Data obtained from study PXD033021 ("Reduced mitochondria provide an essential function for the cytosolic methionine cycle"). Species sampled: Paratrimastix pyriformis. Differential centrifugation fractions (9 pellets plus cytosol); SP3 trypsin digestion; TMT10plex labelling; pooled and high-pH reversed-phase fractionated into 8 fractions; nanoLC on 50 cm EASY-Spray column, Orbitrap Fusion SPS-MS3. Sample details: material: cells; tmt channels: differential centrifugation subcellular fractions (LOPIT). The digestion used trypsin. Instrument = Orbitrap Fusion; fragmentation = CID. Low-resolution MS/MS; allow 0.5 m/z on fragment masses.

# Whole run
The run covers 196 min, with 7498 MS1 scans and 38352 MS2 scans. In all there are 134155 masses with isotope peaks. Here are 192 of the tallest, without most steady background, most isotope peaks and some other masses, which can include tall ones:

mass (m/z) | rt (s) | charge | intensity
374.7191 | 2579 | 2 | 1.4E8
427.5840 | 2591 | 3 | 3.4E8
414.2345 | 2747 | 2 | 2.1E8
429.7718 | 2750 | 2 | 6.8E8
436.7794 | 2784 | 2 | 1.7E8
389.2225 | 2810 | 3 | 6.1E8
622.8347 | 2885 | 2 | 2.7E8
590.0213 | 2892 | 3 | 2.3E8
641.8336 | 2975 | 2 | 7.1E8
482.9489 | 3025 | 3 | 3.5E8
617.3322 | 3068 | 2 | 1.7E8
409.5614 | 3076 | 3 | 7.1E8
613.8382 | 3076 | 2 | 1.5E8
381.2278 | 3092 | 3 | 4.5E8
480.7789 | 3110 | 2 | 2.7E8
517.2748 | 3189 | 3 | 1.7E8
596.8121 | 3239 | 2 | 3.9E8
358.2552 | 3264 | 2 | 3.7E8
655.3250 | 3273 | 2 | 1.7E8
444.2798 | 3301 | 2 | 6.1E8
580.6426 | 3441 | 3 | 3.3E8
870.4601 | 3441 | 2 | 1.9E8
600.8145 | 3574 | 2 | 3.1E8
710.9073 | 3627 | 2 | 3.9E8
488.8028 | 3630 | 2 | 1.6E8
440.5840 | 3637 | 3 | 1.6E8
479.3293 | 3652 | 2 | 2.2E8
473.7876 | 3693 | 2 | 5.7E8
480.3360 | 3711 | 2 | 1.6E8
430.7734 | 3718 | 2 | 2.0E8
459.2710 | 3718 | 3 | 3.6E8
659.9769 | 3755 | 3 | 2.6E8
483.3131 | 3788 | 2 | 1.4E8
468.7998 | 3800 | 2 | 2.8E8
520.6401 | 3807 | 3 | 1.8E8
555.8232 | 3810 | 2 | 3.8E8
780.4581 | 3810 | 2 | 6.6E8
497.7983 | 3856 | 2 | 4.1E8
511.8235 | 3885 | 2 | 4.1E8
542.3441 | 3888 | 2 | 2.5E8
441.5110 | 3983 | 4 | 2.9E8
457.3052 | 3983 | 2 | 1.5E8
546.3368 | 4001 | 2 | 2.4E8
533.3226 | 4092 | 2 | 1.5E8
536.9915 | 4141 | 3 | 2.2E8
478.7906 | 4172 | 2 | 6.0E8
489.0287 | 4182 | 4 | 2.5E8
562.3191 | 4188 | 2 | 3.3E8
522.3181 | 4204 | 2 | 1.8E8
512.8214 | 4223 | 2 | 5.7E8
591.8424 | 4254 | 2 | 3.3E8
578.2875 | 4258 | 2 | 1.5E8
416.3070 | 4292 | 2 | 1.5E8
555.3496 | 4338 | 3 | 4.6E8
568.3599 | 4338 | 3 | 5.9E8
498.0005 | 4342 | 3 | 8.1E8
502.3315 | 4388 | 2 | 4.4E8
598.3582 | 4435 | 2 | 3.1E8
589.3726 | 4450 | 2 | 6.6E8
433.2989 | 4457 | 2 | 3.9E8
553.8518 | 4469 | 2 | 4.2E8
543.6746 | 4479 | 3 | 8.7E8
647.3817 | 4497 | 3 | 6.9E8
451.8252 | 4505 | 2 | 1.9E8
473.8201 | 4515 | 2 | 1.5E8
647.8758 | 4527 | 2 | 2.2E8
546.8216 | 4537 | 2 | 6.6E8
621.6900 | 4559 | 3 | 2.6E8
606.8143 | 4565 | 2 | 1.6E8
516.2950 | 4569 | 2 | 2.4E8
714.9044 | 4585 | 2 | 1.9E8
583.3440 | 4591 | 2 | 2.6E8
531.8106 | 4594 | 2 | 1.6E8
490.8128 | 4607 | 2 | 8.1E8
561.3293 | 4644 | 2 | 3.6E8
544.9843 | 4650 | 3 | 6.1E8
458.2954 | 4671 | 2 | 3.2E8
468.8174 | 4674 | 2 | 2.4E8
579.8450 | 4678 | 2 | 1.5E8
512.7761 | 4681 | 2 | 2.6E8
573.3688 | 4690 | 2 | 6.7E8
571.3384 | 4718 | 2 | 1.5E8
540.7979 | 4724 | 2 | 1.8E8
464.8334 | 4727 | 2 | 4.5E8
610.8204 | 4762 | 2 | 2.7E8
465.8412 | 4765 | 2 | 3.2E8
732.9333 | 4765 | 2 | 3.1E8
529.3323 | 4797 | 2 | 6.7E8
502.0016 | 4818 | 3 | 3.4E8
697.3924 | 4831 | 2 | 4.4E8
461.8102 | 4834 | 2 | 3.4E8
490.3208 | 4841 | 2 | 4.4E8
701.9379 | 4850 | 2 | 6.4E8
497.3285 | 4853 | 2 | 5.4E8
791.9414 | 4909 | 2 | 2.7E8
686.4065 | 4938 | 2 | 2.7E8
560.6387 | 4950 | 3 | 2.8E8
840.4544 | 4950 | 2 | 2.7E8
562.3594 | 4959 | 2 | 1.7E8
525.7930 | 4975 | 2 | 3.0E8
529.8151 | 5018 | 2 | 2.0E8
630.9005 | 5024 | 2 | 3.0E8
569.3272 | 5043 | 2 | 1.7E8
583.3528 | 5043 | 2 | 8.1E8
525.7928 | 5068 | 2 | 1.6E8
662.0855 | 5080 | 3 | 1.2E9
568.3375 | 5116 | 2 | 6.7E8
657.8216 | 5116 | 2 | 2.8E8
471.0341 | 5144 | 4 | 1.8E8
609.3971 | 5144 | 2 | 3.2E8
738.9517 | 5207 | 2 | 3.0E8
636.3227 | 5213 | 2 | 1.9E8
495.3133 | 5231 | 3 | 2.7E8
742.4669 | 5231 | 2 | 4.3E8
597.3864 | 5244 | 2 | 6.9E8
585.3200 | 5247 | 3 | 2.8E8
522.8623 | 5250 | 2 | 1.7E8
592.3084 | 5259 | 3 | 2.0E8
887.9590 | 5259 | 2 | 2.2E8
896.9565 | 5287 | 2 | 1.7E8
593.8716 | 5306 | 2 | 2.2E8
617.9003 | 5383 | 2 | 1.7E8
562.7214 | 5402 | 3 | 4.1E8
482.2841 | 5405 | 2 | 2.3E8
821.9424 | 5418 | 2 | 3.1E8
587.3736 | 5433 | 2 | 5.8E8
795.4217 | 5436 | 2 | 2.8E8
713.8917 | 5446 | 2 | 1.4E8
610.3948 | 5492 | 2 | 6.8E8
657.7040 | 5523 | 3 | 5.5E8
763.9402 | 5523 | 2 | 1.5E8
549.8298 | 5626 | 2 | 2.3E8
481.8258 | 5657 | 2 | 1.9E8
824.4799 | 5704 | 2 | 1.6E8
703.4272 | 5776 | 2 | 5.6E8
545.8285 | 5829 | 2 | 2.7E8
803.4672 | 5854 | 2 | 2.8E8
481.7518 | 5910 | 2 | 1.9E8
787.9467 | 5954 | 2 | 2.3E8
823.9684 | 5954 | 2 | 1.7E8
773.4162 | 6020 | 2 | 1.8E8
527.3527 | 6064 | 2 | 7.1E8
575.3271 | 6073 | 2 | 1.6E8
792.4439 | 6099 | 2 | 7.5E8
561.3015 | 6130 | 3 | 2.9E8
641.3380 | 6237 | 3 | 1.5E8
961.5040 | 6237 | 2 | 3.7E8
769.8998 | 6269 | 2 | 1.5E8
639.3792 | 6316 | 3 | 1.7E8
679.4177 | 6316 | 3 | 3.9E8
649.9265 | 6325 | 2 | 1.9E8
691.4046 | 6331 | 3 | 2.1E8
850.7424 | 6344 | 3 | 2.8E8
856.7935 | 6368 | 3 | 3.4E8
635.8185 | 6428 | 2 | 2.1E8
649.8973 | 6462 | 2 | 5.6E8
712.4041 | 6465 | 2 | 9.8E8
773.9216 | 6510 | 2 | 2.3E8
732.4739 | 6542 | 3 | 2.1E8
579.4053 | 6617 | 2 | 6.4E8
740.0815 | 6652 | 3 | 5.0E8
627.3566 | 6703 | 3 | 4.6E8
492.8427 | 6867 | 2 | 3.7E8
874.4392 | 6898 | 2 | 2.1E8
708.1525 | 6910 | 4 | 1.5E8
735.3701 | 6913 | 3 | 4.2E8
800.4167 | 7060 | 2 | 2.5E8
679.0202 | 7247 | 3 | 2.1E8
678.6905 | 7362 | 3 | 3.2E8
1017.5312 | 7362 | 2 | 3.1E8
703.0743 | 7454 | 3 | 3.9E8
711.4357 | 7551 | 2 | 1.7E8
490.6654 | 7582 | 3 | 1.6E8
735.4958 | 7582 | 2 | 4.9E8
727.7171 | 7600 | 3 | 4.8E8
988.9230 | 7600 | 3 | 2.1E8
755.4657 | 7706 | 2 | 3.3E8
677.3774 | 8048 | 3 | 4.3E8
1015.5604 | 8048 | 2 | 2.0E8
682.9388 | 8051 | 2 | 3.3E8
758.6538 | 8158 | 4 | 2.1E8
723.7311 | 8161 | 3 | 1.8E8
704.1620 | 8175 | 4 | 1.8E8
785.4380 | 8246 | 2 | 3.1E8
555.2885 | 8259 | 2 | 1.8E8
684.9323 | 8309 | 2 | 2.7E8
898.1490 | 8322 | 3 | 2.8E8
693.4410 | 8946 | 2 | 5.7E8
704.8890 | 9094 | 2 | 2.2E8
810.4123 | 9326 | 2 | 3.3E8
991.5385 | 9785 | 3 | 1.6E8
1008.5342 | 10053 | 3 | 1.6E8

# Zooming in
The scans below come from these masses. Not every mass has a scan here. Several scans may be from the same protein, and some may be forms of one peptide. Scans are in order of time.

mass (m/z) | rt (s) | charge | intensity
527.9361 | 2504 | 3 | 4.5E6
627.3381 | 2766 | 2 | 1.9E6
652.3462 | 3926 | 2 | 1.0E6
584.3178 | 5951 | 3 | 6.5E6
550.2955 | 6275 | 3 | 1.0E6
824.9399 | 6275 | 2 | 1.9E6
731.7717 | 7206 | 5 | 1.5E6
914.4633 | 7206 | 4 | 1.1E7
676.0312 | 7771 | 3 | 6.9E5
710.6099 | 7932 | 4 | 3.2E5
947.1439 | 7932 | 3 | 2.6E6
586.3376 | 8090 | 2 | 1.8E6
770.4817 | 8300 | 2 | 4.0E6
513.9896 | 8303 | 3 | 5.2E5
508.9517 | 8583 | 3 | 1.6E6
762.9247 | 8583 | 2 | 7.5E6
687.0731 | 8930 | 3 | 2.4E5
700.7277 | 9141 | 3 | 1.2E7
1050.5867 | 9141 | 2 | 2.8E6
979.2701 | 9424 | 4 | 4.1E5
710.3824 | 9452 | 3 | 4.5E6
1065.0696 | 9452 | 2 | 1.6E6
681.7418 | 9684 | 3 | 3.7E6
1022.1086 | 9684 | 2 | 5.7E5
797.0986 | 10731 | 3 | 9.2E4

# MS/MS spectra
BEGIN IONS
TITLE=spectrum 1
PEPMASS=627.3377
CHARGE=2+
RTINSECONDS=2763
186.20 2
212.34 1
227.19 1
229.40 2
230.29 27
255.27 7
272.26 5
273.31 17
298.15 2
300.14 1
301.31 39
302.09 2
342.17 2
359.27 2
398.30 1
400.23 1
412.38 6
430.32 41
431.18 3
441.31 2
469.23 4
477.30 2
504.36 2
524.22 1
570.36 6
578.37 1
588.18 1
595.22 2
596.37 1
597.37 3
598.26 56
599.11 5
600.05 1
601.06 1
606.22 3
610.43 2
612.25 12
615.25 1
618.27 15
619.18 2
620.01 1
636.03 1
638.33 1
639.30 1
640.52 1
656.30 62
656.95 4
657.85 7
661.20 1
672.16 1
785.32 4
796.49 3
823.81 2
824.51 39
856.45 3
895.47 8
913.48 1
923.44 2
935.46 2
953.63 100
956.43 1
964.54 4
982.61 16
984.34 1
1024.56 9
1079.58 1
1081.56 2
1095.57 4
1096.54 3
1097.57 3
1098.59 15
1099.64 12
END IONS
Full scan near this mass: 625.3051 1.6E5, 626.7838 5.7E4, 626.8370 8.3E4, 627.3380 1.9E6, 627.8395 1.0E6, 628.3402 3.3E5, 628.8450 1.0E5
Ranking:
#1 (+229.16)-APAEPEASPR, probability 99%
Labelled peaks: y2-NH3 at 255.27, y2 at 272.26, a1 at 273.31, b1 at 301.31, y4-H2O at 412.38, y4 at 430.32, y4 iso1 at 431.18, b3 at 469.23, a4 at 570.36, b4 at 598.26, b4 iso1 at 599.11, prec-H2O++ at 618.27, y6 at 656.30, y7 at 785.32, a6 at 796.49, b6 at 824.51, y8 at 856.45, b7 at 895.47, y9-H2O at 935.46, y9 at 953.63, b8-H2O at 964.54, b8 at 982.61

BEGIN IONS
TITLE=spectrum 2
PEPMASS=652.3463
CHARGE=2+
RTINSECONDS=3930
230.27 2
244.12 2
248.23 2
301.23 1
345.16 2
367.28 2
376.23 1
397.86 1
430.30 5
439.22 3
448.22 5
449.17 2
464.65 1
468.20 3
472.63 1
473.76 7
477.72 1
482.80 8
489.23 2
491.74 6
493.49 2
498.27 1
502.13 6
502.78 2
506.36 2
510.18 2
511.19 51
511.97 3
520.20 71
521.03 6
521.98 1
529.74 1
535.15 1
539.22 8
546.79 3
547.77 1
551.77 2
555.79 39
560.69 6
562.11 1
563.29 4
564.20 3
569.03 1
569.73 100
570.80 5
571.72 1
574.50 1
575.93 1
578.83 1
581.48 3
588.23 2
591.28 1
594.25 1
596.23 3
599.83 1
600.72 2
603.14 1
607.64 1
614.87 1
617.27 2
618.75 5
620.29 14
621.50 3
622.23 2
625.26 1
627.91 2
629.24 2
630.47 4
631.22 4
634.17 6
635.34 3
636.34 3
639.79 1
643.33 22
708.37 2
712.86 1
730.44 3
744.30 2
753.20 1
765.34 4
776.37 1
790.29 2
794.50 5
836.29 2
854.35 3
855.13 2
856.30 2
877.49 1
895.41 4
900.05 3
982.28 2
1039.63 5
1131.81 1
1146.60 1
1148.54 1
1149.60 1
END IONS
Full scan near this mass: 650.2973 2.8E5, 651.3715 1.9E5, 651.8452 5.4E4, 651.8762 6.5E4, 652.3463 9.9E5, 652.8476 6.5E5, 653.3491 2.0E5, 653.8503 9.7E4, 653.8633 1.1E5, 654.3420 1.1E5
Ranking:
#1 (+229.16)-HTAGPTTSGVF, probability 99%
Labelled peaks: b2 at 468.20, b8-H2O++ at 482.80, a3 at 511.19, b9++ at 520.20, b3 at 539.22, b10++ at 569.73, b4 at 596.23, prec-H2O++ at 643.33, y7 at 708.37, y8 at 765.34, b6 at 794.50, b7 at 895.41, b9 at 1039.63

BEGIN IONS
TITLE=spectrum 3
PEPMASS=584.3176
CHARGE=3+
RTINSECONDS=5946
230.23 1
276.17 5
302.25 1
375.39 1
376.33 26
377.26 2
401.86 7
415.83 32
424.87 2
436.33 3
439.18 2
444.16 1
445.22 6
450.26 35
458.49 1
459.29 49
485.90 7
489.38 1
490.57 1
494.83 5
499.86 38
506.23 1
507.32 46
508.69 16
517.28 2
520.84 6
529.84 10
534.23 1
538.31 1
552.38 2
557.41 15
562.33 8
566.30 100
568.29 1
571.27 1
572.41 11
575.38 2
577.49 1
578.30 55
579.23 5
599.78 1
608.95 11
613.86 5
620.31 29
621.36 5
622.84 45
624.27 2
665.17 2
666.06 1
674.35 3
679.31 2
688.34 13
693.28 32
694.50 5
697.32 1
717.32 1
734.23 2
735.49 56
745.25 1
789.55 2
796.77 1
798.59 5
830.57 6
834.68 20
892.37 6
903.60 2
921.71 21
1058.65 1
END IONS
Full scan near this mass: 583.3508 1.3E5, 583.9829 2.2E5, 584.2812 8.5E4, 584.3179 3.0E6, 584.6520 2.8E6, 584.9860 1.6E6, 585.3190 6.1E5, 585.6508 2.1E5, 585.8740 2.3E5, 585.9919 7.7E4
Ranking:
#1 (+229.16)-ANFMHSVDLMK(+229.16), probability 99%
Labelled peaks: y1 at 376.33, y1 iso1 at 377.26, b5++ at 415.83, b6-H2O++ at 450.26, b6++ at 459.29, b7-H2O++ at 499.86, y2 at 507.32, b7++ at 508.69, y7-H2O++ at 520.84, y7++ at 529.84, b8-H2O++ at 557.41, b3 at 562.33, b8++ at 566.30, prec-H2O+++ at 578.30, b9-H2O++ at 613.86, y3 at 620.31, y3 iso1 at 621.36, b9++ at 622.84, b10++ at 688.34, b4 at 693.28, y4 at 735.49, b5 at 830.57, y5 at 834.68, y6 at 921.71

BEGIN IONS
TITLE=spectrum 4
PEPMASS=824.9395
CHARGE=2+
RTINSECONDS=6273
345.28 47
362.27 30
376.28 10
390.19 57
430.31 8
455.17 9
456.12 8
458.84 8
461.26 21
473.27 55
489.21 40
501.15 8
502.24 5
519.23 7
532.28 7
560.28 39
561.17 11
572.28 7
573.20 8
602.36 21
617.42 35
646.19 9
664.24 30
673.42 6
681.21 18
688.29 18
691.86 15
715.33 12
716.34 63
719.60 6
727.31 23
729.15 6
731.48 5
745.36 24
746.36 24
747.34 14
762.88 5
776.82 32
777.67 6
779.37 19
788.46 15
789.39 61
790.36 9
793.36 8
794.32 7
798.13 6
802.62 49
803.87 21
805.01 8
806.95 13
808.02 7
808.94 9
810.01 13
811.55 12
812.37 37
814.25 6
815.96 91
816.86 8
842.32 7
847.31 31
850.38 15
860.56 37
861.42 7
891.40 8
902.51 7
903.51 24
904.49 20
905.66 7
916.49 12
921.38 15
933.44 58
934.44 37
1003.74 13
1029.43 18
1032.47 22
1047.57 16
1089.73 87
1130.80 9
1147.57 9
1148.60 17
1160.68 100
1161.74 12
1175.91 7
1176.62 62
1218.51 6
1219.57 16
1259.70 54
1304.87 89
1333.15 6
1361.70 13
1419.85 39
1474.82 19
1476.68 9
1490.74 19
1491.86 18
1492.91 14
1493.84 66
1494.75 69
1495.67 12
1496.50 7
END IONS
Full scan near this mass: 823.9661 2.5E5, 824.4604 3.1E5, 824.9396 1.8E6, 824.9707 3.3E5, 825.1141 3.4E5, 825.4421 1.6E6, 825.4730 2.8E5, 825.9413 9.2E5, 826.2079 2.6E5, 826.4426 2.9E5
Ranking:
#1 (+229.16)-C(+57.02)VAGVMSLEQGIR, probability 99%
Labelled peaks: y3 at 345.28, a1 at 362.27, b1 at 390.19, a2 at 461.26, y4 at 473.27, b2 at 489.21, a3 at 532.28, b3 at 560.28, b3 iso1 at 561.17, y5 at 602.36, b4 at 617.42, a5 at 688.29, y6 at 715.33, b5 at 716.34, y7 at 802.62, prec-H2O++ at 815.96, b6 at 847.31, b7-H2O or y8-NH3 at 916.49, y8 at 933.44, b8-H2O at 1029.43, y9 at 1032.47, b8 at 1047.57, y10 at 1089.73, y11 at 1160.68, y11 iso1 at 1161.74, b9 at 1176.62, y12 at 1259.70, b10 at 1304.87, b11 at 1361.70, b12 at 1474.82

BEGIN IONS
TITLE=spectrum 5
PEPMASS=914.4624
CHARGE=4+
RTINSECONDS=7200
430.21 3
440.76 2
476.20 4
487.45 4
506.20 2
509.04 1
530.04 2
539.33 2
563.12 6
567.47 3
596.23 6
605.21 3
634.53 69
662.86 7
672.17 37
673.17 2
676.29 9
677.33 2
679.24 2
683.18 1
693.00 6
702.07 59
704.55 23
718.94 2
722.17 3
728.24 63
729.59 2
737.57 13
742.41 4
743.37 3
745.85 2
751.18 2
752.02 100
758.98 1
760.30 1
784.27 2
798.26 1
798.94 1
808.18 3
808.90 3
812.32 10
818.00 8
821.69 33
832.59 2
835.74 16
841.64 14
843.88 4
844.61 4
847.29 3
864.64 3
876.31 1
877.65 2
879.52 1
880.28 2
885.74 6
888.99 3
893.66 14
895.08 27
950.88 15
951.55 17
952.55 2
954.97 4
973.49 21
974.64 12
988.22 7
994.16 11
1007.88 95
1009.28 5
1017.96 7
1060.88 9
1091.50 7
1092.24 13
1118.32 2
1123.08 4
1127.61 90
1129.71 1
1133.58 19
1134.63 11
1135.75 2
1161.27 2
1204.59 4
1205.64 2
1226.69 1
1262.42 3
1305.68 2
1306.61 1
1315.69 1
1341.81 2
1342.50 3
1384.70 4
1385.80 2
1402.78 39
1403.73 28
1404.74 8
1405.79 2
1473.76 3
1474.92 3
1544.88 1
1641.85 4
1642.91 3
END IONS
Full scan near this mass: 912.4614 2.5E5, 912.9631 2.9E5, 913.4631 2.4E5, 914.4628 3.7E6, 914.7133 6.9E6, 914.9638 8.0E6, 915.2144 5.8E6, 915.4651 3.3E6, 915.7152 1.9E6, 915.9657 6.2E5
Ranking:
#1 (+229.16)-TVALEHPELHC(+57.02)VAVDLPAAPTAC(+57.02)PTVAEWDR, probability 99%
Labelled peaks: b2 at 430.21, y3 at 476.20, y8++ at 487.45, y9++ at 567.47, y4 at 605.21, b15+++ at 634.53, b16+++ at 672.17, y5 at 676.29, y5 iso1 at 677.33, y12++ at 702.07, b17+++ at 704.55, b18+++ at 728.24, y13++ at 737.57, b19+++ at 752.02, y15++ at 821.69, b22+++ at 841.64, b14++ or y24+++ at 893.66, b23+++ at 895.08, b15++ at 950.88, y8 at 973.49, y8 iso1 at 974.64, b26+++ at 994.16, b16++ at 1007.88, y9 at 1133.58, y9 iso1 at 1134.63, y10 at 1204.59, y10 iso1 at 1205.64, y12-H2O at 1384.70, y12-H2O iso1 at 1385.80, y12 at 1402.78, y12 iso1 at 1403.73, y13 at 1473.76, y13 iso1 at 1474.92, y15 at 1641.85, y15 iso1 at 1642.91

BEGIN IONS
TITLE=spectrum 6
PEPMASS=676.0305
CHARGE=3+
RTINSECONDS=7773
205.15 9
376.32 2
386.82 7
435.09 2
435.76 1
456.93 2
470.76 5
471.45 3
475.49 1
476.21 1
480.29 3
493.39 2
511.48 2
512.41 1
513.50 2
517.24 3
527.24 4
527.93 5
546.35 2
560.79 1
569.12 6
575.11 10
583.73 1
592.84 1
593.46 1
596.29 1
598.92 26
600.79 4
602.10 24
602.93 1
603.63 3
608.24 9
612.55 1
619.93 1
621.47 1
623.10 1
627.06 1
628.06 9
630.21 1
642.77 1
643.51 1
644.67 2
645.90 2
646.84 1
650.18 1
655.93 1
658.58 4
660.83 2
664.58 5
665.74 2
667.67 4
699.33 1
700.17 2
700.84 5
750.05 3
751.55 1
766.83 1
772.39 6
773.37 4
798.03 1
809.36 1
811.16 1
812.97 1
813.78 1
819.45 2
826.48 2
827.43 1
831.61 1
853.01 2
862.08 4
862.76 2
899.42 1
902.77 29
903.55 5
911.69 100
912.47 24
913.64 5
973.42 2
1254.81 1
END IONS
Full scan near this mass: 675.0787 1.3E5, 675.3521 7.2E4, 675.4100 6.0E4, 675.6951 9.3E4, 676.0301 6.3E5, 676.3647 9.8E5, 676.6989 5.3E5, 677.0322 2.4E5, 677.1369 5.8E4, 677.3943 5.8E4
Ranking:
#1 (+229.16)-LHYEPALFQAVHSVW, probability 99%
Labelled peaks: y1 at 205.15, b4++ at 386.82, b6++ at 470.76, b2 at 480.29, b7++ at 527.24, b13+++ at 575.11, b8++ at 600.79, b14-H2O+++ at 602.10, b14+++ at 608.24, y11++ at 628.06, b11++ at 750.05, b4 at 772.39, y7 at 826.48, y7 iso1 at 827.43, b13++ at 862.08, b14-H2O++ at 902.77, b14++ at 911.69

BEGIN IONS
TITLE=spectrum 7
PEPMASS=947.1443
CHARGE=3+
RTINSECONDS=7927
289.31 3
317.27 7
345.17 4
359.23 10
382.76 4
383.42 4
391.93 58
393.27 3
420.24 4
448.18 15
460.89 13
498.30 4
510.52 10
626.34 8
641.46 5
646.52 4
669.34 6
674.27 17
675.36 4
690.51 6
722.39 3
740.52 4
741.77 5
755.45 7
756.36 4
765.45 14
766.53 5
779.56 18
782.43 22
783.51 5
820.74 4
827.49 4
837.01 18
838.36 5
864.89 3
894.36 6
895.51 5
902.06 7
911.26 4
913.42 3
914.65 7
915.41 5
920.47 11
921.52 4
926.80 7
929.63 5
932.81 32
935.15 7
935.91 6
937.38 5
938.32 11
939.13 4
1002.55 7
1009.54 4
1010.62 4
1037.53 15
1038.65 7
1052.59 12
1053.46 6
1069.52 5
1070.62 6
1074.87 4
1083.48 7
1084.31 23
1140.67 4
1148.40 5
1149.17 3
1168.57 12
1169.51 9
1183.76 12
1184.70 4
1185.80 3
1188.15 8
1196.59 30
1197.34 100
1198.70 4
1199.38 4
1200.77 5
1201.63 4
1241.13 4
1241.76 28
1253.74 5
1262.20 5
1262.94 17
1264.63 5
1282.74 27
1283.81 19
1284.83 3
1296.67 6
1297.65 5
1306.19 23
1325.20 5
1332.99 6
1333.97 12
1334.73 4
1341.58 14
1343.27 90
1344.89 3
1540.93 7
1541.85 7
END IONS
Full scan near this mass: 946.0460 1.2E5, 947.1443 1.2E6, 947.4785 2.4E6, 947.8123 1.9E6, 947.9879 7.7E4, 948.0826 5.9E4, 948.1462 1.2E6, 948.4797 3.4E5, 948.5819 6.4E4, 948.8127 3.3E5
Ranking:
#1 (+229.16)-SMPEYTVMNPFLMGTEPGLRPSR, probability 99%
Labelled peaks: b1 at 317.27, y3 at 359.23, y7++ at 391.93, a2 at 420.24, b2 at 448.18, y4-NH3 at 498.30, b4 at 674.27, b4 iso1 at 675.36, y7-NH3 at 765.45, y7-NH3 iso1 at 766.53, y14++ at 779.56, y7 at 782.43, y7 iso1 at 783.51, y16++ at 902.06, b6-H2O at 920.47, b6-H2O iso1 at 921.52, b6 at 938.32, b6 iso1 at 939.13, b7 at 1037.53, b7 iso1 at 1038.65, y10-NH3 at 1052.59, y10-NH3 iso1 at 1053.46, y10 at 1069.52, y19++ at 1083.48, b8 at 1168.57, b8 iso1 at 1169.51, y21++ at 1196.59, b20++ at 1241.13, y22++ at 1262.20, b9-H2O at 1264.63, y12-NH3 at 1296.67, y12-NH3 iso1 at 1297.65

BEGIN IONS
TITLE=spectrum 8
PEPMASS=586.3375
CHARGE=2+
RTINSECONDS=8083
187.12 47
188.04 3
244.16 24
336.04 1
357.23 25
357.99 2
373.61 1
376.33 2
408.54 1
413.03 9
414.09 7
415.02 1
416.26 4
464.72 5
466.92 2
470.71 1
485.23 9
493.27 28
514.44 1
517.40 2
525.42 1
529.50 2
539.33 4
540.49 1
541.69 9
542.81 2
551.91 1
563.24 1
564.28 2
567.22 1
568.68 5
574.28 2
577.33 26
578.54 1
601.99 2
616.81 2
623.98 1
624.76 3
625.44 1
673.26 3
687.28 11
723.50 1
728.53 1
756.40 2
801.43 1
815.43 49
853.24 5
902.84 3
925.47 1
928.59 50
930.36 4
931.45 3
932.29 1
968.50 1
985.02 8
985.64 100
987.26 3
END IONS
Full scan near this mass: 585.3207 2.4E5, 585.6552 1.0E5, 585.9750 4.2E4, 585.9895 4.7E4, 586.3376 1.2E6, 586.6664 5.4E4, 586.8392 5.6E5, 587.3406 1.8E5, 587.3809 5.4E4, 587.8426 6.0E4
Ranking:
#1 (+229.16)-WTGLQLGPA, probability 99%
Labelled peaks: y2 at 187.12, y3 at 244.16, y4 at 357.23, b1 at 416.26, y5 at 485.23, b3 at 574.28, prec-H2O++ at 577.33, b4 at 687.28, y8 at 756.40, b5 at 815.43, b6 at 928.59, b7 at 985.64

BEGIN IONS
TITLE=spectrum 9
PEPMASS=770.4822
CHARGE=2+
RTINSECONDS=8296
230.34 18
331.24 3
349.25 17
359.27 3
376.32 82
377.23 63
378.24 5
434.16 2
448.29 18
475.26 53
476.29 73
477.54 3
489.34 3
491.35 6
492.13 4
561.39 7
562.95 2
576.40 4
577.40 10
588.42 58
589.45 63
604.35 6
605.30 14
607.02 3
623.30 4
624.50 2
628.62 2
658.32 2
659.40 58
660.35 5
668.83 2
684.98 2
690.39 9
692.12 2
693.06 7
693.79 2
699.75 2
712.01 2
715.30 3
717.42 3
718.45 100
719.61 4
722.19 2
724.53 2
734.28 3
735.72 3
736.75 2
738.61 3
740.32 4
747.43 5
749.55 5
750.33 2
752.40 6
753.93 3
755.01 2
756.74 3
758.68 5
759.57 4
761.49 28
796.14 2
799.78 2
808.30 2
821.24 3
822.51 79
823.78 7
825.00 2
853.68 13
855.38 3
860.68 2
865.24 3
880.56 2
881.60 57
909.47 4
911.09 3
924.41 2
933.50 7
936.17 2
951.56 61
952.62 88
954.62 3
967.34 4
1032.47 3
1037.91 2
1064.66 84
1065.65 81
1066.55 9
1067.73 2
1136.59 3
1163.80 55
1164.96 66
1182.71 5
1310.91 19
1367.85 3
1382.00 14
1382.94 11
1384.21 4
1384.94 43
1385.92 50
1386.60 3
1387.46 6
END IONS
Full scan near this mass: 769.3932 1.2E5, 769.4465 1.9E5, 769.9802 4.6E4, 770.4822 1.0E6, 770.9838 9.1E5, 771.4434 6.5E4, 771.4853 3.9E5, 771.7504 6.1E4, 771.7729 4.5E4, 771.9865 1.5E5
Ranking:
#1 (+229.16)-FVLEYALVK(+229.16), probability 99%
Labelled peaks: a1 at 349.25, y1-NH3 at 359.27, y1 at 376.32, a2 at 448.29, y2 at 475.26, b2 at 476.29, a3 at 561.39, y3 at 588.42, b3 at 589.45, y4 at 659.40, y4 iso1 at 660.35, a4 at 690.39, b4 at 718.45, b4 iso1 at 719.61, prec-H2O++ at 761.49, y5 at 822.51, b5 at 881.60, y6-H2O at 933.50, y6 at 951.56, b6 at 952.62, y7 at 1064.66, y8 at 1163.80

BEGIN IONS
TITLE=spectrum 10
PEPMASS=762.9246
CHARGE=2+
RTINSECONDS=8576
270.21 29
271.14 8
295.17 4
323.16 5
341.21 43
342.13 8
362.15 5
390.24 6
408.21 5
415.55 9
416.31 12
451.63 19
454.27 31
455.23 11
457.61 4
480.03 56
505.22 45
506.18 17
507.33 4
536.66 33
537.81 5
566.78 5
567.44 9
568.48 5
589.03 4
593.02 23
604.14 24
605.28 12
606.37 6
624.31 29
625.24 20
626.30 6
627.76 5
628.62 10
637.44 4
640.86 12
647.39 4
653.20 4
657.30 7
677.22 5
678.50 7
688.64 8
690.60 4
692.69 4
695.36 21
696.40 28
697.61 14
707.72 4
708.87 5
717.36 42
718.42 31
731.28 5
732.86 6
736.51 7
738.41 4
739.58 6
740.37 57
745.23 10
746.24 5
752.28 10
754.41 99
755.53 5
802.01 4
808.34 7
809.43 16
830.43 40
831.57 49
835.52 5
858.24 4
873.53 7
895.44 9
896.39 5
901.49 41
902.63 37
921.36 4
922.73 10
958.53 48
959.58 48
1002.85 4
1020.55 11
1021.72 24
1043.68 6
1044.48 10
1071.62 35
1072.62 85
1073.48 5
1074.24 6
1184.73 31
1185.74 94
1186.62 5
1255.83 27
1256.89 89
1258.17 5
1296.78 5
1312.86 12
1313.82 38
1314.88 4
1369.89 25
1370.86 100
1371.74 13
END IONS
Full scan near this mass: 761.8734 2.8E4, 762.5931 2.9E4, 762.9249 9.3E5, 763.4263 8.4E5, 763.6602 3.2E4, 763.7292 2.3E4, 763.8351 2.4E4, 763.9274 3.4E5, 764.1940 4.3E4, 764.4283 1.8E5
Ranking:
#1 (+229.16)-C(+57.02)DVLLAGLLAGGH, probability 99%
Labelled peaks: y3 at 270.21, y4-H2O at 323.16, y4 at 341.21, a1 at 362.15, b1 at 390.24, y5 at 454.27, y5 iso1 at 455.23, b2 at 505.22, b2 iso1 at 506.18, y6 at 567.44, y7 at 624.31, y8 at 695.36, b4 at 717.36, prec-H2O++ at 754.41, b5 at 830.43, a6 at 873.53, b6 at 901.49, b7 at 958.53, y11 at 1020.55, b8 at 1071.62, b9 at 1184.73, b10 at 1255.83, b11 at 1312.86, b12 at 1369.89

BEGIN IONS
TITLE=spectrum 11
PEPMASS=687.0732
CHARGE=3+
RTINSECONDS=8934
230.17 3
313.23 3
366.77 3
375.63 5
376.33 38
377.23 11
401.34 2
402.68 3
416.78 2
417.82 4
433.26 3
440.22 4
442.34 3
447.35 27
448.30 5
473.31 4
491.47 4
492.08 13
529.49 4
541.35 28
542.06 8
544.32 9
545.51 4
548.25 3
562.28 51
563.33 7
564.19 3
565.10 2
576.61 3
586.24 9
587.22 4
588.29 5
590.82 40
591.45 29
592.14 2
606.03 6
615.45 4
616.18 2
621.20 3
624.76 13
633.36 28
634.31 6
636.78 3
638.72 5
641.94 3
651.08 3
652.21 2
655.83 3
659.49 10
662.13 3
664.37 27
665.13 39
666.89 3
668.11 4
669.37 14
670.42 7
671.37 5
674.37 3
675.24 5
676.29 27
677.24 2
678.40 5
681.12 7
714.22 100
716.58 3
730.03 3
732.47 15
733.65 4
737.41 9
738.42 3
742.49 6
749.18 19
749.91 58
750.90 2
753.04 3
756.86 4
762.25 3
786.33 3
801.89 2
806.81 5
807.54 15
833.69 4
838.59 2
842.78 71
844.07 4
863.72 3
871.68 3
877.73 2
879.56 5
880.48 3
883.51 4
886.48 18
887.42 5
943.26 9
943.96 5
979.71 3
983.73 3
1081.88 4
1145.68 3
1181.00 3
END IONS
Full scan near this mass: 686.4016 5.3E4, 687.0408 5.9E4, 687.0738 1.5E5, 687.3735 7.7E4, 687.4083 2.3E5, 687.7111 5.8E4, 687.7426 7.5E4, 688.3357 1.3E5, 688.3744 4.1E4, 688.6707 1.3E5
Ranking:
#1 (+229.16)-GM(+15.99)APLPAVVVFVADAK(+229.16), probability 95%
Labelled peaks: y1 at 376.33, y1 iso1 at 377.23, y2 at 447.35, y2 iso1 at 448.30, b8++ at 492.08, b9++ at 541.35, y3-H2O at 544.32, y3-H2O iso1 at 545.51, y3 at 562.28, y3 iso1 at 563.33, b10++ at 590.82, y10++ at 624.76, y4 at 633.36, y4 iso1 at 634.31, b11++ at 664.37, b12++ at 714.22, y5 at 732.47, y5 iso1 at 733.65, b13++ at 749.91, b15++ at 842.78, y6 at 879.56, y6 iso1 at 880.48, b7 at 883.51

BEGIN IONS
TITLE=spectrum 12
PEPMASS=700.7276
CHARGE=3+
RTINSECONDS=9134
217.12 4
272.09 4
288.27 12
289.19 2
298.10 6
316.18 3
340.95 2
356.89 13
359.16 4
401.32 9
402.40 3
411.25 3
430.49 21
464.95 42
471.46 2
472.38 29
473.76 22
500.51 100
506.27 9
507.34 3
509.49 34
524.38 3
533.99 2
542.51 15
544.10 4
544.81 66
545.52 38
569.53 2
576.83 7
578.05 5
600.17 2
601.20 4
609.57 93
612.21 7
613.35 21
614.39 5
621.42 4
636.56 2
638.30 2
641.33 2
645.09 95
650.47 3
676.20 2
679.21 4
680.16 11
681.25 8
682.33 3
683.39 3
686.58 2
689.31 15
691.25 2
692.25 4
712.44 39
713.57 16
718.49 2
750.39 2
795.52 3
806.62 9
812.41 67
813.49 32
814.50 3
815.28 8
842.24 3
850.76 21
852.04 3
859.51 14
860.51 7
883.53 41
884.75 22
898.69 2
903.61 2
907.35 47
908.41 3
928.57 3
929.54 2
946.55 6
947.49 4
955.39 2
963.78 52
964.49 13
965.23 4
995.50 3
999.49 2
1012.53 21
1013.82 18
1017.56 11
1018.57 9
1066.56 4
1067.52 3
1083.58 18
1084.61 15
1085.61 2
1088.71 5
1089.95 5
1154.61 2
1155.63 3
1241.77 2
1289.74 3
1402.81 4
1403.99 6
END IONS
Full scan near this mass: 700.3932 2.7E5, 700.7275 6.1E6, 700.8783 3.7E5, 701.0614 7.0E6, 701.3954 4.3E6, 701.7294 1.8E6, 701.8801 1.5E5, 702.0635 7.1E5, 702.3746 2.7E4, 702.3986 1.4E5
Ranking:
#1 (+229.16)-AGLAAVFSAAEANPEALLR, probability 99%
Labelled peaks: y2 at 288.27, b6++ at 356.89, y3 at 401.32, y3 iso1 at 402.40, b7++ at 430.49, b3 at 471.46, y4 at 472.38, b8++ at 473.76, b9-H2O++ at 500.51, b9++ at 509.49, b4-H2O at 524.38, y10++ at 542.51, b10++ at 544.81, b11++ at 609.57, b5 at 613.35, b5 iso1 at 614.39, y12++ at 621.42, b12++ at 645.09, b6 at 712.44, b6 iso1 at 713.57, b14++ at 750.39, y16-H2O++ or b15-NH3++ at 806.62, y7 at 812.41, y7 iso1 at 813.49, b16++ at 850.76, b7 at 859.51, b7 iso1 at 860.51, y8 at 883.53, b17++ at 907.35, b8-H2O at 928.57, b8-H2O iso1 at 929.54, b8 at 946.55, b8 iso1 at 947.49, b18++ at 963.78, y9 at 1012.53, b9 at 1017.56, b9 iso1 at 1018.57, y10-NH3 at 1066.56, y10-NH3 iso1 at 1067.52, y10 at 1083.58, y10 iso1 at 1084.61, b10 at 1088.71, y11 at 1154.61, y12 at 1241.77, b13 at 1402.81

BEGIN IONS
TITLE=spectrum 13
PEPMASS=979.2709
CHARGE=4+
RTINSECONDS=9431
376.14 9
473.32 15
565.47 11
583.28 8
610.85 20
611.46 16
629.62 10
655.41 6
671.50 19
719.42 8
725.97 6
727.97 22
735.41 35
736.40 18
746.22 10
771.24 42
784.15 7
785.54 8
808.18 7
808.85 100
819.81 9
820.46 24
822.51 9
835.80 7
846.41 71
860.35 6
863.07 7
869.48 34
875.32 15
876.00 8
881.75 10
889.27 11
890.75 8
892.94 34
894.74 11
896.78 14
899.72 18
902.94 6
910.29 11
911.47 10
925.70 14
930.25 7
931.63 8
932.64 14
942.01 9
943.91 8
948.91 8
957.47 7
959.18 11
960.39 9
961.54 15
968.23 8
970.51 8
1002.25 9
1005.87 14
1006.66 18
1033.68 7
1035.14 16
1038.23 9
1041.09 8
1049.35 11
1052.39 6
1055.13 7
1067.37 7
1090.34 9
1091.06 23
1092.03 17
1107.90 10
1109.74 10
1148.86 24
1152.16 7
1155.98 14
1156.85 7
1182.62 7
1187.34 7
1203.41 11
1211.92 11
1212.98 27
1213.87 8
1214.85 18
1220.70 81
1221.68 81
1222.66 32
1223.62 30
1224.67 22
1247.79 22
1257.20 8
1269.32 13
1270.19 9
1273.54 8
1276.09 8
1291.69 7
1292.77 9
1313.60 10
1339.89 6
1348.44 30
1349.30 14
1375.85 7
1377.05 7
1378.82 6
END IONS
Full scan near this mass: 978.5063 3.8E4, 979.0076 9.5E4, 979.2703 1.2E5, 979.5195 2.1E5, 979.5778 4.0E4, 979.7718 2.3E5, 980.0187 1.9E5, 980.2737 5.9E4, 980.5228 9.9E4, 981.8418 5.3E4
Ranking:
#1 (+229.16)-TIESIVTRPDPEAPQFGLELISAPAYNSVQ(+0.98)WVR, probability 55%
#2 (+229.16)-TIESIVTRPDPEAPQFGLELISAPAYN(+0.98)SVQWVR, probability 40%
Positional isomers that this scan does not fully resolve.
Labelled peaks, taking the likeliest candidate: b8++ at 565.47, y10++ at 610.85, b10++ or y5-NH3 at 671.50, y7 at 889.27, b15++ at 932.64, y8 at 1052.39, y19++ at 1090.34, b18++ at 1091.06, b19++ at 1155.98, y10 at 1220.70, y11-H2O at 1273.54, y11 at 1291.69, y12 at 1378.82

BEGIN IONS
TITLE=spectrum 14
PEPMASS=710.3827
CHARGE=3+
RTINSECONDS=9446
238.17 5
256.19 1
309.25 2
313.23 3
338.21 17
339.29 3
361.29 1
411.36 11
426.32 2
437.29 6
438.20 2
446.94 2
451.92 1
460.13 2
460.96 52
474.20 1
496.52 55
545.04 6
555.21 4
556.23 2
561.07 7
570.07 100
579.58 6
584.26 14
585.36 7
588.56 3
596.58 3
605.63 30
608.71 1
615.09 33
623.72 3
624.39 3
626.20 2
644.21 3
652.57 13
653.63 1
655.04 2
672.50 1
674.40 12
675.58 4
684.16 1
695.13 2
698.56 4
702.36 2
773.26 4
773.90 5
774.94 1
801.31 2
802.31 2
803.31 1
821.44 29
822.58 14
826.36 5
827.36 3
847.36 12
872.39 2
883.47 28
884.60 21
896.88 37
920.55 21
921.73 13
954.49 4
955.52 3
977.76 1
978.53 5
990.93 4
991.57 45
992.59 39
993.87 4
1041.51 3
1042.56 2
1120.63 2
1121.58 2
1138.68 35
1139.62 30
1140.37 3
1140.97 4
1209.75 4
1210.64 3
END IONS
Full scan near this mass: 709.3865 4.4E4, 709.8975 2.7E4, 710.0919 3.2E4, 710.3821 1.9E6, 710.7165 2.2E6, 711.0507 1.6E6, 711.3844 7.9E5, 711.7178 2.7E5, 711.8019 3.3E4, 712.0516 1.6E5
Ranking:
#1 (+229.16)-MLAEFVAPSAGLEFVYR, probability 99%
Labelled peaks: y2 at 338.21, b5++ at 411.36, y3 at 437.29, y3 iso1 at 438.20, b6++ at 460.96, b7++ at 496.52, b8++ at 545.04, y10++ at 570.07, y4 at 584.26, y4 iso1 at 585.36, b9++ at 588.56, y11++ at 605.63, b10-H2O++ at 615.09, b11++ at 652.57, b4 at 674.40, b4 iso1 at 675.58, b5 at 821.44, b5 iso1 at 822.58, y6 at 826.36, y6 iso1 at 827.36, b14++ at 847.36, y7 at 883.47, b15++ at 896.88, b6 at 920.55, b6 iso1 at 921.73, y8 at 954.49, y8 iso1 at 955.52, b7 at 991.57, y9 at 1041.51, y9 iso1 at 1042.56, y10 at 1138.68, y10 iso1 at 1139.62, y11 at 1209.75, y11 iso1 at 1210.64

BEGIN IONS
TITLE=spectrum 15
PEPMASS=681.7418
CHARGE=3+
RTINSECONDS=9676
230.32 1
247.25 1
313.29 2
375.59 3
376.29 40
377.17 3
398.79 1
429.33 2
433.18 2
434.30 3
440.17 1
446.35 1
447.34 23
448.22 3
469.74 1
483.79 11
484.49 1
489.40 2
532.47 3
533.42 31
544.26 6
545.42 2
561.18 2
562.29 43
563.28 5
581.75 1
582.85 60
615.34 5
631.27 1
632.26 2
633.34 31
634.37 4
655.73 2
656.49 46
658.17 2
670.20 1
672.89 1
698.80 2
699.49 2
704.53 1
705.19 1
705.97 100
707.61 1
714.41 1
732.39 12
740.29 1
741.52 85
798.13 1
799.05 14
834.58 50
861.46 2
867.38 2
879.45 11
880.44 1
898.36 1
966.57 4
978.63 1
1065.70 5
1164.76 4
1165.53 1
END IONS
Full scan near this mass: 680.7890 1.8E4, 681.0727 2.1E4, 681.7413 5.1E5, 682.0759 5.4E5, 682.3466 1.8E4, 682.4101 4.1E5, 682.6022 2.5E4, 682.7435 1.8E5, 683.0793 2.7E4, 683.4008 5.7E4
Against scan 11, the neutral mass is about 15.99 Da lighter. Shared peaks include scan 11's y1, y2, y3, y4, y5 and y6. Shifted by that mass, divided by the ion's charge: scan 11's b7 to 867.38, b8++ to 483.79, b9++ to 533.42, b10++ to 582.85, b11++ to 656.49.
Ranking:
#1 (+229.16)-GMAPLPAVVVFVADAK(+229.16), probability 99%
Labelled peaks: y1 at 376.29, y1 iso1 at 377.17, b7++ at 434.30, y2 at 447.34, y2 iso1 at 448.22, b8++ at 483.79, b3 at 489.40, b9++ at 533.42, y3-H2O at 544.26, y3-H2O iso1 at 545.42, y3 at 562.29, y3 iso1 at 563.28, b10++ at 582.85, y4 at 633.34, y4 iso1 at 634.37, b11++ at 656.49, b5 at 699.49, b12++ at 705.97, y5 at 732.39, b13++ at 741.52, b14++ at 799.05, b15++ at 834.58, b7 at 867.38, y6 at 879.45, y6 iso1 at 880.44, b8 at 966.57, b9 at 1065.70, b10 at 1164.76

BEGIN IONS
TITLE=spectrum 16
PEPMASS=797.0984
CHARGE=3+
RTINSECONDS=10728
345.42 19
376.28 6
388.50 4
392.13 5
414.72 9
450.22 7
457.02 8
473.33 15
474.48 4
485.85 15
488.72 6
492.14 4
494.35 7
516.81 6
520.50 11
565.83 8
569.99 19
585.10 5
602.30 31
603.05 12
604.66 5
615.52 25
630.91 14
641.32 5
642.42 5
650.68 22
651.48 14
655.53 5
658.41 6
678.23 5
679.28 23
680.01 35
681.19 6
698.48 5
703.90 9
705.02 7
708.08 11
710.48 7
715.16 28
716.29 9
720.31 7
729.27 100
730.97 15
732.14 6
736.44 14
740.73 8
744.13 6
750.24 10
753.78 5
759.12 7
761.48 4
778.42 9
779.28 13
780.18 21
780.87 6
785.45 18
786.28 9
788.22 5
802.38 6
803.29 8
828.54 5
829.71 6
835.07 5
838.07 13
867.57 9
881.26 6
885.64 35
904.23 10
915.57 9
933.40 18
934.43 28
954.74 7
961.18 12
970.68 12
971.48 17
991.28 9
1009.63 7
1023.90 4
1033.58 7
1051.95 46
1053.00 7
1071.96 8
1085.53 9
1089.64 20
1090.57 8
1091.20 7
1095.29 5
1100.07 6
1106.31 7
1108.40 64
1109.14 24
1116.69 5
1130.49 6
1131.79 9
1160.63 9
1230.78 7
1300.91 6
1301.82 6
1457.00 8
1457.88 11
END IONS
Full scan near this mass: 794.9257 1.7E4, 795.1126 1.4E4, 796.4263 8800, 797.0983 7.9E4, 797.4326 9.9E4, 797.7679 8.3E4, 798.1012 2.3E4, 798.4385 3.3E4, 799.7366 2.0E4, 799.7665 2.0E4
Relative to scan 4, the neutral mass is about 740.41 Da heavier. Shared peaks include scan 4's y3, y4, y5, y6, y7, y8, y10 and y11. Shifted by that mass: that scan's b1 to 1130.49 (b9 here).
Ranking:
#1 (+229.16)-SLGEIVAAC(+57.02)VAGVMSLEQGIR, probability 99%
Labelled peaks: y3 at 345.42, y4 at 473.33, y4 iso1 at 474.48, y5 at 602.30, b10++ at 615.52, b12++ at 679.28, y13++ at 710.48, y6 at 715.16, y6 iso1 at 716.29, b5 or b13++ at 729.27, y7-NH3 or b14-H2O++ at 785.45, y7 at 802.38, b6 at 828.54, b15++ at 838.07, b16-H2O++ at 885.64, y8 at 933.40, b8 at 970.68, y19-H2O++ at 971.48, b19++ at 1051.95, y10 at 1089.64, y10 iso1 at 1090.57, b20++ at 1108.40, b9 at 1130.49, y11 at 1160.63

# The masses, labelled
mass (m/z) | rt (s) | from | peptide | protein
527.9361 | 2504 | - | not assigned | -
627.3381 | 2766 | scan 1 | (+229.16)-APAEPEASPR | Narbonolide/10-deoxymethynolide synthase PikA1 (A0ABQ8U9J5)
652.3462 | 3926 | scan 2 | (+229.16)-HTAGPTTSGVF | Narbonolide/10-deoxymethynolide synthase PikA1 (A0ABQ8U9J5)
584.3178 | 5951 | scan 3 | (+229.16)-ANFMHSVDLMK(+229.16) | Narbonolide/10-deoxymethynolide synthase PikA1 (A0ABQ8U9J5)
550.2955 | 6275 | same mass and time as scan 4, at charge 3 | (+229.16)-C(+57.02)VAGVMSLEQGIR | Narbonolide/10-deoxymethynolide synthase PikA1 (A0ABQ8U9J5)
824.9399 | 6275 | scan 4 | (+229.16)-C(+57.02)VAGVMSLEQGIR | Narbonolide/10-deoxymethynolide synthase PikA1 (A0ABQ8U9J5)
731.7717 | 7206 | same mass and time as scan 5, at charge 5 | (+229.16)-TVALEHPELHC(+57.02)VAVDLPAAPTAC(+57.02)PTVAEWDR | Narbonolide/10-deoxymethynolide synthase PikA1 (A0ABQ8U9J5)
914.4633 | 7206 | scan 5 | (+229.16)-TVALEHPELHC(+57.02)VAVDLPAAPTAC(+57.02)PTVAEWDR | Narbonolide/10-deoxymethynolide synthase PikA1 (A0ABQ8U9J5)
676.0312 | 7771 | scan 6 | (+229.16)-LHYEPALFQAVHSVW | Narbonolide/10-deoxymethynolide synthase PikA1 (A0ABQ8U9J5)
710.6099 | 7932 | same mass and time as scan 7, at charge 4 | (+229.16)-SMPEYTVMNPFLMGTEPGLRPSR | Narbonolide/10-deoxymethynolide synthase PikA1 (A0ABQ8U9J5)
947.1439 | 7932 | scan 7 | (+229.16)-SMPEYTVMNPFLMGTEPGLRPSR | Narbonolide/10-deoxymethynolide synthase PikA1 (A0ABQ8U9J5)
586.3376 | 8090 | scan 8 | (+229.16)-WTGLQLGPA | Narbonolide/10-deoxymethynolide synthase PikA1 (A0ABQ8U9J5)
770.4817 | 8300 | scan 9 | (+229.16)-FVLEYALVK(+229.16) | Narbonolide/10-deoxymethynolide synthase PikA1 (A0ABQ8U9J5)
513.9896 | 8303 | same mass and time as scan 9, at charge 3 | (+229.16)-FVLEYALVK(+229.16) | Narbonolide/10-deoxymethynolide synthase PikA1 (A0ABQ8U9J5)
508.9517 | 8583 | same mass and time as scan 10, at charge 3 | (+229.16)-C(+57.02)DVLLAGLLAGGH | Narbonolide/10-deoxymethynolide synthase PikA1 (A0ABQ8U9J5)
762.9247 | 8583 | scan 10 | (+229.16)-C(+57.02)DVLLAGLLAGGH | Narbonolide/10-deoxymethynolide synthase PikA1 (A0ABQ8U9J5)
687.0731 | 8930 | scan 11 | (+229.16)-GM(+15.99)APLPAVVVFVADAK(+229.16) | Narbonolide/10-deoxymethynolide synthase PikA1 (A0ABQ8U9J5)
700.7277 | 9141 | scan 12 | (+229.16)-AGLAAVFSAAEANPEALLR | Narbonolide/10-deoxymethynolide synthase PikA1 (A0ABQ8U9J5)
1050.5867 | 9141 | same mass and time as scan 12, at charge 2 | (+229.16)-AGLAAVFSAAEANPEALLR | Narbonolide/10-deoxymethynolide synthase PikA1 (A0ABQ8U9J5)
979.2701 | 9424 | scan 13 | (+229.16)-TIESIVTRPDPEAPQFGLELISAPAYNSVQ(+0.98)WVR (site uncertain) | Narbonolide/10-deoxymethynolide synthase PikA1 (A0ABQ8U9J5)
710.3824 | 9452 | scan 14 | (+229.16)-MLAEFVAPSAGLEFVYR | Narbonolide/10-deoxymethynolide synthase PikA1 (A0ABQ8U9J5)
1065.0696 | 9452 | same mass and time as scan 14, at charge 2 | (+229.16)-MLAEFVAPSAGLEFVYR | Narbonolide/10-deoxymethynolide synthase PikA1 (A0ABQ8U9J5)
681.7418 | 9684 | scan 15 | (+229.16)-GMAPLPAVVVFVADAK(+229.16) | Narbonolide/10-deoxymethynolide synthase PikA1 (A0ABQ8U9J5)
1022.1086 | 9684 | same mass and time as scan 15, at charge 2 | (+229.16)-GMAPLPAVVVFVADAK(+229.16) | Narbonolide/10-deoxymethynolide synthase PikA1 (A0ABQ8U9J5)
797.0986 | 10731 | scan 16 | (+229.16)-SLGEIVAAC(+57.02)VAGVMSLEQGIR | Narbonolide/10-deoxymethynolide synthase PikA1 (A0ABQ8U9J5)

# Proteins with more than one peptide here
- Scans 1, 2, 3, 4, 5, 6, 7, 8, 9, 10, 11, 12, 13, 14, 15 and 16: 15 peptides of Narbonolide/10-deoxymethynolide synthase PikA1 (PAPYR_8948, A0ABQ8U9J5). These scans cover residues 1561-1573, 1599-1607, 1623-1643, 1655-1664, 1989-2055, 2100-2108, 2187-2201, 2244-2254, 2322-2356 and 2412-2459 of its 17079 residues.